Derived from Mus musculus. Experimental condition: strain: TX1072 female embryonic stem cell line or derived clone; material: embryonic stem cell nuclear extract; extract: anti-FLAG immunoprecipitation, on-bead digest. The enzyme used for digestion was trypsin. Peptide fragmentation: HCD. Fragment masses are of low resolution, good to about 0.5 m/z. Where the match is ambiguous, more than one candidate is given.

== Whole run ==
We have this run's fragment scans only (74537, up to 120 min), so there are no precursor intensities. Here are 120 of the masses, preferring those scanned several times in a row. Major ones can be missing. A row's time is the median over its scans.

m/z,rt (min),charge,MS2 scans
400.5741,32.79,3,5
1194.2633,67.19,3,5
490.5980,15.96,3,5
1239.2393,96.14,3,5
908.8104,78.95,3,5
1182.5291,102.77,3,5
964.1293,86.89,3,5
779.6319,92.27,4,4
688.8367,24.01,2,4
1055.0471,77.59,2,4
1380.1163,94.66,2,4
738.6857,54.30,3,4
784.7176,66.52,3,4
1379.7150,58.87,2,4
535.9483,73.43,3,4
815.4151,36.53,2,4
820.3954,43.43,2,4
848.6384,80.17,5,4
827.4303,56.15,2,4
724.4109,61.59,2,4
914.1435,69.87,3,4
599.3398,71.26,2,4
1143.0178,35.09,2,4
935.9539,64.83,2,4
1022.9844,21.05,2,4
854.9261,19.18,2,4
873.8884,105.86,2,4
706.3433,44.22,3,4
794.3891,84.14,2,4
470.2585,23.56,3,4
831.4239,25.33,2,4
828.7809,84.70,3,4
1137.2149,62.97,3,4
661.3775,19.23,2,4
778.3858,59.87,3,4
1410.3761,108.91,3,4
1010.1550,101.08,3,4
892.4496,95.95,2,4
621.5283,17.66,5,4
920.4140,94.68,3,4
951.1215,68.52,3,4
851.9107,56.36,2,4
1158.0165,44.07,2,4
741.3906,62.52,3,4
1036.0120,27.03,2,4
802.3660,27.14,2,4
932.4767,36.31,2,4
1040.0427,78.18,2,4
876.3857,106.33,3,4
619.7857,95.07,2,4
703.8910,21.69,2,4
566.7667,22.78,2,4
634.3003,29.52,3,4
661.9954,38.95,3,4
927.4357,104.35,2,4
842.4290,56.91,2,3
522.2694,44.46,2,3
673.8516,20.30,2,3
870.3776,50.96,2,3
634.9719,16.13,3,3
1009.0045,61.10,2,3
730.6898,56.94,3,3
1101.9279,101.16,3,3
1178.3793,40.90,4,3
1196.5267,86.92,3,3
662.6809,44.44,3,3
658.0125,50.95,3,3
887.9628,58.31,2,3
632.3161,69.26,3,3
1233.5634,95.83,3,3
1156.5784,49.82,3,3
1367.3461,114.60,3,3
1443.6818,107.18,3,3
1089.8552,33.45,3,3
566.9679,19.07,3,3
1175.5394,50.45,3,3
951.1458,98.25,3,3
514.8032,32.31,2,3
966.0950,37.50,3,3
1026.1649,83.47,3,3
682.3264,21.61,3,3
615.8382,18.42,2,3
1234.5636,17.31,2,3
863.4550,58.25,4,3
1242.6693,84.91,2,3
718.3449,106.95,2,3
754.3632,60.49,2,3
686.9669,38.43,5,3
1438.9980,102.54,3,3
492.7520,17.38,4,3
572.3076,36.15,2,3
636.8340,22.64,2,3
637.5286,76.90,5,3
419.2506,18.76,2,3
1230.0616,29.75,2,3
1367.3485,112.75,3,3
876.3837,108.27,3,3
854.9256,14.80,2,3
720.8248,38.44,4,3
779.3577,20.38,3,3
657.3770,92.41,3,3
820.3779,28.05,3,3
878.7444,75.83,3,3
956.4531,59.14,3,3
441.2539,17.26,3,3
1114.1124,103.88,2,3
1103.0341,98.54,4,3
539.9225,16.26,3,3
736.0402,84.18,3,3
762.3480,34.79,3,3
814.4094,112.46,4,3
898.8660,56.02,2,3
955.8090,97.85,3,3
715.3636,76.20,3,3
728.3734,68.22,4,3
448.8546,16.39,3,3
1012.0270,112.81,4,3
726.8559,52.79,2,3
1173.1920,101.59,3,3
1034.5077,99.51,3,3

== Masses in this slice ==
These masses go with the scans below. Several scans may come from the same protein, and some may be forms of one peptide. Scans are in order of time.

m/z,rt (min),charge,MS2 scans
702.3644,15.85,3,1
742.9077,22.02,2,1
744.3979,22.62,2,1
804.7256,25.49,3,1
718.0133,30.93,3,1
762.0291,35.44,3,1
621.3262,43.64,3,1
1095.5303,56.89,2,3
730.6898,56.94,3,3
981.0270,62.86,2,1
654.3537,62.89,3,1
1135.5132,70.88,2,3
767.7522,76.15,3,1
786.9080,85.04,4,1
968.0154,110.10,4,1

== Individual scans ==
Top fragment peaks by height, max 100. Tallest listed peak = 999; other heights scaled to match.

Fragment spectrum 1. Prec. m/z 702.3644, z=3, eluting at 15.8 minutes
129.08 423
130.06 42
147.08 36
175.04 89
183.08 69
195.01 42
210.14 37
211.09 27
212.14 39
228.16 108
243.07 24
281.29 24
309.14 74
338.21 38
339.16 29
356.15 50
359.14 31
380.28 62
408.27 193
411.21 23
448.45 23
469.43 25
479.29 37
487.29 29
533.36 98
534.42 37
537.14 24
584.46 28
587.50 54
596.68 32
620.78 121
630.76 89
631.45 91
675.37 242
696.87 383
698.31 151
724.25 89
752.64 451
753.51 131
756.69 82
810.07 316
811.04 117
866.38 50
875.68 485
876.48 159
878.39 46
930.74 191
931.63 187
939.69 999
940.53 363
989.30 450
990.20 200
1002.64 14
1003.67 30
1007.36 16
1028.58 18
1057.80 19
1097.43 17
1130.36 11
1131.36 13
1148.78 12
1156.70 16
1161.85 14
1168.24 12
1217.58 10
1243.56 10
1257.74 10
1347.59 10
Putative peptide: KVQMDGSVSGAQRLDSATVR
Conf.: firm, 99%
Fragment matches:
- 175.04: y1 +R
- 533.36: y5
- 587.50: y11(2+)
- 630.76: y12(2+) +S
- 724.25: y14(2+) +SV
- 752.64: y15(2+) +G
- 810.07: y16(2+) +D
- 875.68: y17(2+) +M
- 939.69: y18(2+) +Q
- 228.16: b2 +KV
- 356.15: b3 +Q
- 487.29: b4 +M
- 620.78: y18-18(3+)
- 210.14: b2-18
- 338.21: b3-18
- 930.74: y18-18(2+) or y18-17(2+)
- 989.30: y19(2+) or b10
- 534.42: y5 isotope

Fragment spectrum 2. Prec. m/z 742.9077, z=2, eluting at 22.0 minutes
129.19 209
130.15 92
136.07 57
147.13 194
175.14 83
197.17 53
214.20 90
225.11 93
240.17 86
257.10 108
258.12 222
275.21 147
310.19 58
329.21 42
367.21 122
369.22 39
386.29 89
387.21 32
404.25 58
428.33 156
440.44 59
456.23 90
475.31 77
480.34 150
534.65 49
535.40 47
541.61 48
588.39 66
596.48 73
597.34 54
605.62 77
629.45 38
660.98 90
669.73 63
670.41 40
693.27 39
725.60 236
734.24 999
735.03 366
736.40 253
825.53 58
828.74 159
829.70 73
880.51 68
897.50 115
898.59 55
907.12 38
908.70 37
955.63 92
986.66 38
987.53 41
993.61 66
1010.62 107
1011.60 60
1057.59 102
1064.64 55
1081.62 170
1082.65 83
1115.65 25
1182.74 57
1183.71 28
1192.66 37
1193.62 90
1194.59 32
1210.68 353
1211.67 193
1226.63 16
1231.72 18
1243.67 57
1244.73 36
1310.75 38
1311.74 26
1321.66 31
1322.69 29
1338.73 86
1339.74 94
Putative peptide: QLQERLELAEQK
Conf.: firm, 99%
Fragment matches:
- 147.13: y1 +K
- 275.21: y2 +Q
- 404.25: y3 +E
- 475.31: y4 +A
- 588.39: y5 +L
- 986.66: y8 +RLE
- 1115.65: y9 +E
- 1243.67: y10 +Q
- 897.50: b7
- 1010.62: b8 +L
- 1081.62: b9 +A
- 1210.68: b10 +E
- 1338.73: b11 +Q
- 129.19: y1-18
- 257.10: y2-18
- 258.12: y2-17
- 386.29: y3-18
- 1226.63: y10-17
- 1339.74: y11-17
- 225.11: b2-17
- 880.51: b7-17
- 993.61: b8-17
- 1064.64: b9-17
- 1192.66: b10-18
- 1193.62: b10-17
- 1321.66: b11-17
- 214.20: a2
- 1182.74: a10
- 1310.75: a11
- 734.24: prec-18(2+)
- 898.59: b7 isotope
- 1011.60: b8 isotope
- 1082.65: b9 isotope
- 1194.59: b10-17 isotope
- 1211.67: b10 isotope
- 1244.73: y10 isotope
- 1322.69: b11-17 isotope

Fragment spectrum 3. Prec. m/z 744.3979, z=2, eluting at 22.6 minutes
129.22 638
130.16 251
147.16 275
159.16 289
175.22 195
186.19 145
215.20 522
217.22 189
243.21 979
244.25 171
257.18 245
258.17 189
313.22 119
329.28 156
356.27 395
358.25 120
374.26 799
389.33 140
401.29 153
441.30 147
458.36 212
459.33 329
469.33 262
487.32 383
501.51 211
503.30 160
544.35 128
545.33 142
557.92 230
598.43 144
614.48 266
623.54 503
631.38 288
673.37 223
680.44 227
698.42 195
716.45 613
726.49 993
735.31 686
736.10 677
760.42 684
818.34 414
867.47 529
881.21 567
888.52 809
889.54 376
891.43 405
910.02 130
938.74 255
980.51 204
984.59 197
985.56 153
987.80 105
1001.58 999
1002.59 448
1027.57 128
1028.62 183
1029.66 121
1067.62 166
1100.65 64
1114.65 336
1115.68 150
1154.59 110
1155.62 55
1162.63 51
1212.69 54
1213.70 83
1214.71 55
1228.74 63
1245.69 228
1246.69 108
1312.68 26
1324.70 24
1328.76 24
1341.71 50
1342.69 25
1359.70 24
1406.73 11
Putative peptide: ELMILKEQNNQK
Conf.: firm, 99%
Fragment matches:
- 147.16: y1 +K
- 389.33: y3 +NQ
- 503.30: y4 +N
- 631.38: y5 +Q
- 760.42: y6 +E
- 888.52: y7 +K
- 1001.58: y8 +L
- 501.51: y8(2+)
- 1114.65: y9 +I
- 557.92: y9(2+)
- 1245.69: y10 +M
- 623.54: y10(2+)
- 243.21: b2 +EL
- 374.26: b3 +M
- 487.32: b4 +I
- 1213.70: b10
- 1341.71: b11 +Q
- 129.22: y1-18
- 257.18: y2-18
- 984.59: y8-17
- 1228.74: y10-17
- 356.27: b3-18
- 469.33: b4-18
- 1324.70: b11-17
- 215.20: a2
- 459.33: a4
- 735.31: prec-18(2+)
- 889.54: y7 isotope
- 1002.59: y8 isotope
- 1115.68: y9 isotope
- 1214.71: b10 isotope
- 1246.69: y10 isotope
- 1342.69: b11 isotope

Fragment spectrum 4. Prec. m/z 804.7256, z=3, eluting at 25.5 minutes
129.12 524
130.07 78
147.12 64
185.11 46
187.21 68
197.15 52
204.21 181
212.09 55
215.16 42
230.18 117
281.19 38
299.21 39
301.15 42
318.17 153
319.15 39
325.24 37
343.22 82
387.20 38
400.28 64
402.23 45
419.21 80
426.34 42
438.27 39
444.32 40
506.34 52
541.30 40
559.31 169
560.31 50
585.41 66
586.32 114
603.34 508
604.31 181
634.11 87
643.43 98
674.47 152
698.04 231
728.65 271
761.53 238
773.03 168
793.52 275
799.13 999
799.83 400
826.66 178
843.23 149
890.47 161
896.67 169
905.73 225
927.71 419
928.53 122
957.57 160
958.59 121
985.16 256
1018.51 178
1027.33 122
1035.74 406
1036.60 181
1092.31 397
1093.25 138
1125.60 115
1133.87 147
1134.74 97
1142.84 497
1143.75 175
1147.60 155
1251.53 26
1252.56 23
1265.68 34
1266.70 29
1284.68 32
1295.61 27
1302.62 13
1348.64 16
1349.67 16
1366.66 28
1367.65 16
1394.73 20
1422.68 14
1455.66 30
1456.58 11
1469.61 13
Putative peptide: KTLTDGLLDGNHEQESAPSTNGK
Conf.: firm, 99%
Fragment matches:
- 147.12: y1 +K
- 204.21: y2 +G
- 318.17: y3 +N
- 419.21: y4 +T
- 506.34: y5 +S
- 603.34: y6 +P
- 674.47: y7 +A
- 761.53: y8 +S
- 890.47: y9 +E
- 1018.51: y10 +Q
- 1147.60: y11 +E
- 1284.68: y12 +H
- 1455.66: y14 +GN
- 927.71: y18(2+)
- 985.16: y19(2+) +D
- 1035.74: y20(2+) +T
- 1092.31: y21(2+) +L
- 1142.84: y22(2+) +T
- 230.18: b2 +KT
- 343.22: b3 +L
- 444.32: b4 +T
- 559.31: b5 +D
- 957.57: b9
- 1265.68: b12 +GNH
- 1394.73: b13 +E
- 698.04: b13(2+)
- 826.66: b15(2+) +QE
- 905.73: b17(2+) +SA
- 129.12: y1-18
- 187.21: y2-17
- 301.15: y3-17
- 402.23: y4-17
- 585.41: y6-18
- 586.32: y6-17
- 212.09: b2-18
- 325.24: b3-18
- 426.34: b4-18
- 541.30: b5-18
- 896.67: b17-18(2+)
- 728.65: y14(2+) or y21(3+)
- 1133.87: b22(2+) or y22-18(2+)
- 799.13: prec-18(3+)
- 560.31: b5 isotope
- 604.31: y6 isotope
- 958.59: b9 isotope
- 1266.70: b12 isotope
- 1456.58: y14 isotope

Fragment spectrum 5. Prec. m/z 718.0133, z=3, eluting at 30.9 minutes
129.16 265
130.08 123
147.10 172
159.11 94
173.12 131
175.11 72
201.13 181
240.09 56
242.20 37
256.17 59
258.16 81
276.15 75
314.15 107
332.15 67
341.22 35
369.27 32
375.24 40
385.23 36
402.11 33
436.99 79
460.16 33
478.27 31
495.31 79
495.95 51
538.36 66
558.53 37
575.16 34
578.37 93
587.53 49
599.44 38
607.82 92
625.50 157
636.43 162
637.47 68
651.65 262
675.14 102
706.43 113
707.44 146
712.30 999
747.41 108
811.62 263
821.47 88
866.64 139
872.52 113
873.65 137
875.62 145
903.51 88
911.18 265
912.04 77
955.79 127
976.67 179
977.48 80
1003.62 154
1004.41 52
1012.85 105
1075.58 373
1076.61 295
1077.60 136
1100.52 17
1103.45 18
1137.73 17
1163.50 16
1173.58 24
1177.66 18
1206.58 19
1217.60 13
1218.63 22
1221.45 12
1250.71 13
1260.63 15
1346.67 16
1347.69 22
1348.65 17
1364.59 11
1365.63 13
Putative peptide: EAMAQKEDMEERITTLEK
Conf.: firm, 99%
Fragment matches:
- 147.10: y1 +K
- 276.15: y2 +E
- 495.31: y8(2+)
- 625.50: y10(2+) +ME
- 1364.59: y11 +D
- 747.41: y12(2+) +E
- 811.62: y13(2+) +K
- 875.62: y14(2+) +Q
- 911.18: y15(2+) +A
- 607.82: y15(3+)
- 976.67: y16(2+) +M
- 651.65: y16(3+)
- 675.14: y17(3+) +A
- 201.13: b2 +EA
- 332.15: b3 +M
- 903.51: b8
- 1163.50: b10 +ME
- 1003.62: b17(2+)
- 129.16: y1-18
- 258.16: y2-18
- 1347.69: y11-17
- 866.64: y14-18(2+)
- 314.15: b3-18
- 385.23: b4-18
- 873.65: b15-18(2+)
- 173.12: a2
- 375.24: a4
- 712.30: prec-18(3+)
- 1348.65: y11-17 isotope

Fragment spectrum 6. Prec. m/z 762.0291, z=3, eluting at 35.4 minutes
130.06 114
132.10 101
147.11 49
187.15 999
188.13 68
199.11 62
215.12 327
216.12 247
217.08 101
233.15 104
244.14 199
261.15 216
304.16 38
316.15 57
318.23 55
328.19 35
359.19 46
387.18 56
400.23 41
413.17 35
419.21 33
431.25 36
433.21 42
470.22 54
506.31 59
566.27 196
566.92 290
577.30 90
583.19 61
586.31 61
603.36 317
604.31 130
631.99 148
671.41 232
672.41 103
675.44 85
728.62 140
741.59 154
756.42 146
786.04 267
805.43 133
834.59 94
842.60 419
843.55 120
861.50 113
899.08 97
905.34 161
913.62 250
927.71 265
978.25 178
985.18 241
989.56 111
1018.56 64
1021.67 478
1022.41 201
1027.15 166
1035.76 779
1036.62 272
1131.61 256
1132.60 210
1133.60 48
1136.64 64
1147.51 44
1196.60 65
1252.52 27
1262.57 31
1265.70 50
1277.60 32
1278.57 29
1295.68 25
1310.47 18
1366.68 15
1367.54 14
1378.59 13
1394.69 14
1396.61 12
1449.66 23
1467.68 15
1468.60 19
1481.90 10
Against scan 4, this peptide measures about 128.09 Da lighter. The peaks in common include scan 4's y4, y5, y6, y10, y11, y18(2+), y19(2+) and y20(2+). Shifted by that mass: that scan's b3 to 215.12 (b2 here), b4 to 316.15 (b3 here), b5 to 431.25 (b4 here).
Putative peptide: TLTDGLLDGNHEQESAPSTNGK
Conf.: firm, 99%
Fragment matches:
- 147.11: y1 +K
- 318.23: y3 +NG
- 419.21: y4 +T
- 506.31: y5 +S
- 603.36: y6 +P
- 1018.56: y10
- 1147.51: y11 +E
- 786.04: y15(2+)
- 842.60: y16(2+) +L
- 899.08: y17(2+) +L
- 927.71: y18(2+) +G
- 985.18: y19(2+) +D
- 1035.76: y20(2+) +T
- 215.12: b2 +TL
- 316.15: b3 +T
- 431.25: b4 +D
- 1394.69: b13
- 130.06: y1-17
- 586.31: y6-17
- 413.17: b4-18
- 470.22: b5-18
- 583.19: b6-18
- 187.15: a2
- 728.62: y14(2+) or y21(3+)
- 756.42: prec-18(3+)
- 604.31: y6 isotope

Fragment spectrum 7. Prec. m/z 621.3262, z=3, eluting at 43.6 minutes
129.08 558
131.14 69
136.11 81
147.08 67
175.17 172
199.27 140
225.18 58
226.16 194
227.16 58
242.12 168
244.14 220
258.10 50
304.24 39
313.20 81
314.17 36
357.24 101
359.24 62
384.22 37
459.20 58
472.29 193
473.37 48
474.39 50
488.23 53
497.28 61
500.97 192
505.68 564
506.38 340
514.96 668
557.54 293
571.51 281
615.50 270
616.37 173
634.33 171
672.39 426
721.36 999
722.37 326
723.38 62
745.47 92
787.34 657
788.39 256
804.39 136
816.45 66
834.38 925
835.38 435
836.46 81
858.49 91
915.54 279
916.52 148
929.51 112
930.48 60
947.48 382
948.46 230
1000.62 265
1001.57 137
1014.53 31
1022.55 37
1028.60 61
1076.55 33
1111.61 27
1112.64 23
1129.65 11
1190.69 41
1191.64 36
Putative peptide: RLSDTVDKLLSESNER
Conf.: firm, 98%
Fragment matches:
- 175.17: y1 +R
- 304.24: y2 +E
- 634.33: y5 +ESN
- 721.36: y6 +S
- 834.38: y7 +L
- 947.48: y8 +L
- 474.39: y8(2+)
- 359.24: y9(3+) +K
- 1190.69: y10 +D
- 357.24: b3 +RLS
- 472.29: b4 +D
- 672.39: b6 +TV
- 787.34: b7 +D
- 915.54: b8 +K
- 1028.60: b9 +L
- 514.96: b9(2+)
- 571.51: b10(2+) +L
- 488.23: y4-17
- 816.45: y7-18
- 929.51: y8-18
- 129.08: a1
- 473.37: b4 isotope
- 722.37: y6 isotope
- 788.39: b7 isotope
- 835.38: y7 isotope
- 916.52: b8 isotope
- 948.46: y8 isotope
- 1191.64: y10 isotope

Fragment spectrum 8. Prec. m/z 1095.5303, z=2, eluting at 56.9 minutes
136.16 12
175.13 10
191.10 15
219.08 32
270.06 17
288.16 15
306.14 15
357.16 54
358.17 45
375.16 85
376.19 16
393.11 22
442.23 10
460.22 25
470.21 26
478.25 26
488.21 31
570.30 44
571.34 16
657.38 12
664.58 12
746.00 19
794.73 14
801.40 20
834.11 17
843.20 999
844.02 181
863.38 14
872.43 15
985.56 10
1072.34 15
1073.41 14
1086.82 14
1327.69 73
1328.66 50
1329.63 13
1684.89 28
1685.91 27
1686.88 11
Putative peptide: SMSSIPPYPASSLAGSSPPGSGR
Conf.: firm, 99%
Fragment matches:
- 175.13: y1 +R
- 570.30: y6
- 657.38: y7 +S
- 801.40: y9 +GS
- 872.43: y10 +A
- 1327.69: y15
- 1684.89: y18 +PPY
- 843.20: y18(2+)
- 219.08: b2 +SM
- 306.14: b3 +S
- 393.11: b4 +S
- 863.38: b8
- 288.16: b3-18
- 375.16: b4-18
- 488.21: b5-18
- 191.10: a2
- 478.25: a5
- 571.34: y6 isotope
- 1328.66: y15 isotope
- 1685.91: y18 isotope

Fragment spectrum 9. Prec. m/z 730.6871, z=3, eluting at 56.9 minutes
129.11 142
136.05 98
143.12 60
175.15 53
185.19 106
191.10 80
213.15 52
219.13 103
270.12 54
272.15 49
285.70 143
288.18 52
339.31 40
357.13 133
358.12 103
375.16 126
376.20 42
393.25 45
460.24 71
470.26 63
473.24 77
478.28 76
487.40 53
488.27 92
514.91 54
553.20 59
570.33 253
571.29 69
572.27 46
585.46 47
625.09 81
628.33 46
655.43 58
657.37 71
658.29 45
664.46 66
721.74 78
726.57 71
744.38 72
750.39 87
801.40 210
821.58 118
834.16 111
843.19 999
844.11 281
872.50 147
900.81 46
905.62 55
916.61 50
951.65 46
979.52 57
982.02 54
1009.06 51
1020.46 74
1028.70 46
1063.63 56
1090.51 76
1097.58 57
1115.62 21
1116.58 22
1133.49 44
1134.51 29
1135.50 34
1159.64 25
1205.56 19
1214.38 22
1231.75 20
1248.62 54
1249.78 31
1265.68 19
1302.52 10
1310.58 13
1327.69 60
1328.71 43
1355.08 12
Same neutral mass as scan 8, at another charge and at about the same time. The peaks in common include that scan's b4, y1, y6, y7, y9, y10, y15 and y18(2+).
Putative peptide: SMSSIPPYPASSLAGSSPPGSGR
Conf.: firm, 99%
Fragment matches:
- 175.15: y1 +R
- 473.24: y5
- 570.33: y6 +P
- 285.70: y6(2+)
- 657.37: y7 +S
- 744.38: y8 +S
- 801.40: y9 +G
- 872.50: y10 +A
- 1159.64: y13 +SSL
- 1327.69: y15 +PA
- 664.46: y15(2+)
- 843.19: y18(2+) +PPY
- 219.13: b2 +SM
- 393.25: b4 +SS
- 1205.56: b12
- 834.16: y18-18(2+)
- 288.18: b3-18
- 375.16: b4-18
- 488.27: b5-18
- 191.10: a2
- 478.28: a5
- 136.05: Y immonium
- 1328.71: y15 isotope

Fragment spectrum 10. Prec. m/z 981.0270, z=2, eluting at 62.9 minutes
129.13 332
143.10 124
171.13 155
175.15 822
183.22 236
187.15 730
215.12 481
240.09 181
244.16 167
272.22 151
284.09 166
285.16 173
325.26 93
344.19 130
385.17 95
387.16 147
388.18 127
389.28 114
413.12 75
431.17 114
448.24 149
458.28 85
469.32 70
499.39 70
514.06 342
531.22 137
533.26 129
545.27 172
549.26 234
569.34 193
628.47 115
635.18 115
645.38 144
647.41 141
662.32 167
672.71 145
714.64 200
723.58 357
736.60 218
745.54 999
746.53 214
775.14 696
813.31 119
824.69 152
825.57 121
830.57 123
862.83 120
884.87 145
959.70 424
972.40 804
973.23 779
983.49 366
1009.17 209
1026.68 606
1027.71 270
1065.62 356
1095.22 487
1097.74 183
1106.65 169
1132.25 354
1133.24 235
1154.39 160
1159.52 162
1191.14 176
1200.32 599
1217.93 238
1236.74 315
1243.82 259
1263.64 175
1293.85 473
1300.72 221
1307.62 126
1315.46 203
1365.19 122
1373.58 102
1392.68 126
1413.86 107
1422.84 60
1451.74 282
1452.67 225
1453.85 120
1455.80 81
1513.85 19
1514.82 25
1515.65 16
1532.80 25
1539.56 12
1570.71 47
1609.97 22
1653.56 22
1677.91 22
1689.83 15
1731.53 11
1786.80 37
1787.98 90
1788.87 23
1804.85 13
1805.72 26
Putative peptide: AVLEREFNNLLITGTDR
Conf.: firm, 99%
Fragment matches:
- 175.15: y1 +R
- 448.24: y4 +GTD
- 549.26: y5 +T
- 662.32: y6 +I
- 1263.64: y11
- 1392.68: y12 +E
- 775.14: y13(2+) +R
- 1677.91: y14 +E
- 171.13: b2 +AV
- 284.09: b3 +L
- 413.12: b4 +E
- 569.34: b5 +R
- 959.70: b8 +EFN
- 1513.85: b13
- 1570.71: b14 +G
- 1786.80: b16 +TD
- 272.22: y2-18
- 431.17: y4-17
- 531.22: y5-18
- 645.38: y6-17
- 143.10: a2
- 385.17: a4
- 972.40: prec-18(2+)

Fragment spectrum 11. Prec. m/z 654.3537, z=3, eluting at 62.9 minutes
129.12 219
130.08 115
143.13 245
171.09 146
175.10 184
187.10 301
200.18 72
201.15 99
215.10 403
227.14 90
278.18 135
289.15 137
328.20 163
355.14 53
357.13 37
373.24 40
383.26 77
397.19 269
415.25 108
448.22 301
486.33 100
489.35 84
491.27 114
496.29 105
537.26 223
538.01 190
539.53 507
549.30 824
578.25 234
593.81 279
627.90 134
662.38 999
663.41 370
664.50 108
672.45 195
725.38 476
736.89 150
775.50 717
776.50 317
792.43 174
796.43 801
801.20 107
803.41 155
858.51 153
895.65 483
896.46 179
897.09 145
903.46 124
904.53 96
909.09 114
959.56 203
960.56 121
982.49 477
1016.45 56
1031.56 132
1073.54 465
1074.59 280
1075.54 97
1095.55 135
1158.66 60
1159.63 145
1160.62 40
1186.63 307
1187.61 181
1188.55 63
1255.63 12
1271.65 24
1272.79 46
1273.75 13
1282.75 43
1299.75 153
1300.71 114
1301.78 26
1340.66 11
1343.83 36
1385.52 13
Same neutral mass as scan 10, in a different charge state and at about the same time. Shared peaks include scan 10's b2, b8, y1, y4, y5 and y6.
Putative peptide: AVLEREFNNLLITGTDR
Conf.: firm, 99%
Fragment matches:
- 175.10: y1 +R
- 448.22: y4 +GTD
- 549.30: y5 +T
- 662.38: y6 +I
- 775.50: y7 +L
- 171.09: b2 +AV
- 959.56: b8
- 1073.54: b9 +N
- 537.26: b9(2+)
- 1186.63: b10 +L
- 593.81: b10(2+)
- 1299.75: b11 +L
- 373.24: y3-18
- 1282.75: b11-17
- 143.13: a2
- 1158.66: a10
- 663.41: y6 isotope
- 776.50: y7 isotope
- 960.56: b8 isotope
- 1074.59: b9 isotope
- 1187.61: b10 isotope
- 1300.71: b11 isotope

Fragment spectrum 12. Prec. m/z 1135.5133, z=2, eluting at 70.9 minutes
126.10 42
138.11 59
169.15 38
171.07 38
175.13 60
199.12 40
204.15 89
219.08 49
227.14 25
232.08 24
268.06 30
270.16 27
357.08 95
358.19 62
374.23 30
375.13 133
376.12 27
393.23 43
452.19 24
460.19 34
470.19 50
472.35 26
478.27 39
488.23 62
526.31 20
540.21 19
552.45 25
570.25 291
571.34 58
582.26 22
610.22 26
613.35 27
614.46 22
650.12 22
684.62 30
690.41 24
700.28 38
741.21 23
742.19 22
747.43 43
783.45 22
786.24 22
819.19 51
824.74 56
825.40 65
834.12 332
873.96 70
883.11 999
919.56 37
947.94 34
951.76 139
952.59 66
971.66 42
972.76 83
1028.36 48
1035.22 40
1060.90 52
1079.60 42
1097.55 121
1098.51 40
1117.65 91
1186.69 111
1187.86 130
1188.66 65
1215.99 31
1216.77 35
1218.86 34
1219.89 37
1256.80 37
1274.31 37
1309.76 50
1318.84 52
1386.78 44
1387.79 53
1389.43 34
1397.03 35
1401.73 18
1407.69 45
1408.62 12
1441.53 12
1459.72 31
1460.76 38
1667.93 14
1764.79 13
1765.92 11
Against scan 8, the neutral mass is about 79.97 Da heavier. The peaks in common include that scan's b2, b4, y1 and y6. Shifted by that mass, divided by the ion's charge: that scan's y15 to 1407.69, y18(2+) to 883.11.
Putative peptide: SMSSIPPYPASSLAGSS(ph)PPGSGR
Conf.: fair, 80%
Other contenders: SMSSIPPYPASSLAGS(ph)SPPGSGR - speculative, 15%
Fragment matches (best match):
- 175.13: y1 +R
- 570.25: y6
- 1407.69: y15
- 1667.93: y17 +PY
- 883.11: y18(2+) +P
- 219.08: b2 +SM
- 393.23: b4 +SS
- 1318.84: b13
- 552.45: y6-18
- 783.45: y9-98
- 1309.76: y15-98
- 834.12: y18-98(2+)
- 375.13: b4-18
- 1187.86: b12-18
- 478.27: a5
- 376.12: b4-18 isotope
- 571.34: y6 isotope
- 1188.66: b12-18 isotope
- 1408.62: y15 isotope

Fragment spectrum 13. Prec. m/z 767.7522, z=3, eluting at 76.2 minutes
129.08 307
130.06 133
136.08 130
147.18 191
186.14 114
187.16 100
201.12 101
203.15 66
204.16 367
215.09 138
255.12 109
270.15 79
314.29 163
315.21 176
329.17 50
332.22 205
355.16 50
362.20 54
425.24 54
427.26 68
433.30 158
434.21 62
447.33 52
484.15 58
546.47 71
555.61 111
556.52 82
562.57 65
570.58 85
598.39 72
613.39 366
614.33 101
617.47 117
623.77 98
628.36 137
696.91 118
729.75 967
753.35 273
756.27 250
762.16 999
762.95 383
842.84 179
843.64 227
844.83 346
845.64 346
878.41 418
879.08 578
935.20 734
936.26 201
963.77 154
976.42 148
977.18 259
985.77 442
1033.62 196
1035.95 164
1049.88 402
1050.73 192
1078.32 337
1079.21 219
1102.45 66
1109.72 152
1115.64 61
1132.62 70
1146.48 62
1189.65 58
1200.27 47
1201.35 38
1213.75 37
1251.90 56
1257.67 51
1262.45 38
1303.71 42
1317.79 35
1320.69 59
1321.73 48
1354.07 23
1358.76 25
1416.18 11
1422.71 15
Putative peptide: DRLLDTLRETQETLALTQGK
Conf.: firm, 99%
Fragment matches:
- 147.18: y1 +K
- 204.16: y2 +G
- 332.22: y3 +Q
- 433.30: y4 +T
- 546.47: y5 +L
- 617.47: y6 +A
- 1189.65: y11
- 844.83: y15(2+)
- 729.75: y19(3+)
- 613.39: b5
- 1213.75: b10
- 842.84: b14(2+)
- 878.41: b15(2+) +A
- 935.20: b16(2+) +L
- 623.77: b16(3+)
- 985.77: b17(2+) +T
- 1049.88: b18(2+) +Q
- 1078.32: b19(2+) +G
- 129.08: y1-18
- 186.14: y2-18
- 314.29: y3-18
- 315.21: y3-17
- 255.12: b2-17
- 598.39: b10-18(2+)
- 762.16: prec-18(3+)
- 434.21: y4 isotope
- 614.33: b5 isotope

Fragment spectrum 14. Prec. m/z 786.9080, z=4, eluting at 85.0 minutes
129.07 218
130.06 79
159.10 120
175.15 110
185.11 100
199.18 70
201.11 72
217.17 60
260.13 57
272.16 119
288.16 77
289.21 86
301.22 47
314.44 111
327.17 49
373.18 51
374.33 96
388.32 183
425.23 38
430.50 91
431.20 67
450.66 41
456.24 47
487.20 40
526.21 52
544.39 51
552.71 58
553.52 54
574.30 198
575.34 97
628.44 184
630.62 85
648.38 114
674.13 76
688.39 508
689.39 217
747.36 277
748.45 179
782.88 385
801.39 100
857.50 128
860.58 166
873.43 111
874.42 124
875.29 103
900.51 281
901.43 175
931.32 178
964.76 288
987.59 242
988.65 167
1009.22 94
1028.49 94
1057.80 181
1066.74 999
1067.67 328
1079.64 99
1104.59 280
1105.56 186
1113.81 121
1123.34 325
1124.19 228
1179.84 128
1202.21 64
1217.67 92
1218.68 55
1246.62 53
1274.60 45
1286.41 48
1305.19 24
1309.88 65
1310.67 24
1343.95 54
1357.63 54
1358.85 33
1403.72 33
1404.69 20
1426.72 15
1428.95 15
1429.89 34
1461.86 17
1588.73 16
Putative peptide: RYTLNVLEDLGEGQKANDDIIVNWVNR
Conf.: firm, 99%
Fragment matches:
- 175.15: y1 +R
- 289.21: y2 +N
- 388.32: y3 +V
- 574.30: y4 +W
- 688.39: y5 +N
- 900.51: y7 +IV
- 1357.63: y11
- 964.76: y17(2+)
- 648.38: b5
- 747.36: b6 +V
- 374.33: b6(2+)
- 860.58: b7 +L
- 1104.59: b9 +ED
- 552.71: b9(2+)
- 1217.67: b10 +L
- 1274.60: b11 +G
- 1403.72: b12 +E
- 1588.73: b14 +GQ
- 1009.22: b18(2+)
- 1066.74: b19(2+) +D
- 1123.34: b20(2+) +I
- 1179.84: b21(2+) +I
- 1286.41: b23(2+) +VN
- 272.16: y2-17
- 129.07: a1
- 159.10: W immonium
- 575.34: y4 isotope
- 689.39: y5 isotope
- 901.43: y7 isotope
- 1105.56: b9 isotope
- 1218.68: b10 isotope
- 1404.69: b12 isotope

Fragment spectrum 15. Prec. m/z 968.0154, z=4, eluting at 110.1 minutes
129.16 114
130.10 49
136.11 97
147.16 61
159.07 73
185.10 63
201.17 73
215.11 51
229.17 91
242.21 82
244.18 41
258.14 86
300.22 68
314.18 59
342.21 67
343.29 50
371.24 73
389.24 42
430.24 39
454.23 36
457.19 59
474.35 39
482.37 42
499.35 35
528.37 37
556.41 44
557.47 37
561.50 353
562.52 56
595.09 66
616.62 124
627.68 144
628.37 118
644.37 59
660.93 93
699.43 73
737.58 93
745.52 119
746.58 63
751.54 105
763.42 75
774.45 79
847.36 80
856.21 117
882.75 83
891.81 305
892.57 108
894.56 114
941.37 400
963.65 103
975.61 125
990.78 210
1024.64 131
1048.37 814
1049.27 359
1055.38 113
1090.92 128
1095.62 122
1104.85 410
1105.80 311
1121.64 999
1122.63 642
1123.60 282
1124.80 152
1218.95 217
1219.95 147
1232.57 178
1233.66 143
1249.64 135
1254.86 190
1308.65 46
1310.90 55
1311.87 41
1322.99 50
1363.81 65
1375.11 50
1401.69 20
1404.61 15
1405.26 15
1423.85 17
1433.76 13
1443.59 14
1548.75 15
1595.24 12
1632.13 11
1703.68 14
Putative peptide: STSIQSFKDKTISSSLAVVDLIDAIQPGCINYDLVK
Conf.: good, 90%
Fragment matches:
- 147.16: y1 +K
- 474.35: y4 +DLV
- 1024.64: y9
- 1121.64: y10 +P
- 561.50: y10(2+)
- 1249.64: y11 +Q
- 1433.76: y13 +AI
- 1548.75: y14 +D
- 389.24: b4
- 1423.85: b13
- 856.21: b16(2+) +SSL
- 891.81: b17(2+) +A
- 941.37: b18(2+) +V
- 990.78: b19(2+) +V
- 660.93: b19(3+)
- 1048.37: b20(2+) +D
- 1104.85: b21(2+) +L
- 1218.95: b23(2+) +ID
- 1310.90: b25(2+) +AI
- 1375.11: b26(2+) +Q
- 129.16: y1-18
- 229.17: y2-17
- 342.21: y3-17
- 1232.57: y11-17
- 258.14: b3-18
- 371.24: b4-18
- 499.35: b5-18
- 1095.62: b21-18(2+)
- 751.54: y6 or b7
- 963.65: prec-18(4+)
- 136.11: Y immonium
- 1233.66: y11-17 isotope

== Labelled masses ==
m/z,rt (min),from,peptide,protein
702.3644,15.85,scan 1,KVQMDGSVSGAQRLDSATVR,Ppfia1
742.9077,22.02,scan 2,QLQERLELAEQK,Ppfia1
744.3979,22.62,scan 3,ELMILKEQNNQK,Ppfia1
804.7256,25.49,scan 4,KTLTDGLLDGNHEQESAPSTNGK,Ppfia1
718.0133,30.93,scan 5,EAMAQKEDMEERITTLEK,Ppfia1
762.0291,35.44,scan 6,TLTDGLLDGNHEQESAPSTNGK,Ppfia1
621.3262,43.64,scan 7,RLSDTVDKLLSESNER,Ppfia1
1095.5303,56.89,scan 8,SMSSIPPYPASSLAGSSPPGSGR,Ppfia1
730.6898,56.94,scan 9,SMSSIPPYPASSLAGSSPPGSGR,Ppfia1
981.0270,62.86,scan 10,AVLEREFNNLLITGTDR,Ppfia1
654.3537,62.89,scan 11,AVLEREFNNLLITGTDR,Ppfia1
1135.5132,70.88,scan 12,SMSSIPPYPASSLAGSS(ph)PPGSGR (site uncertain),Ppfia1
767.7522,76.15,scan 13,DRLLDTLRETQETLALTQGK,Ppfia1
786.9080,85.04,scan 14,RYTLNVLEDLGEGQKANDDIIVNWVNR,Pls3
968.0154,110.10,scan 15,STSIQSFKDKTISSSLAVVDLIDAIQPGCINYDLVK,Pls3

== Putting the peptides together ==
- Scans 1, 2, 3, 4, 5, 6, 7, 8, 9, 10, 11, 12 and 13: 10 peptides of Liprin-alpha 1 (Ppfia1, B8QI33). These scans cover residues 48-67, 202-236, 309-326, 365-376, 470-485, 701-723, 1173-1189 and 1244-1263 of its 1267 residues.
- Scans 14 and 15: 2 peptides of Plastin-3 (Pls3, Q99K51). These scans cover residues 504-530 and 538-573 of its 630 residues.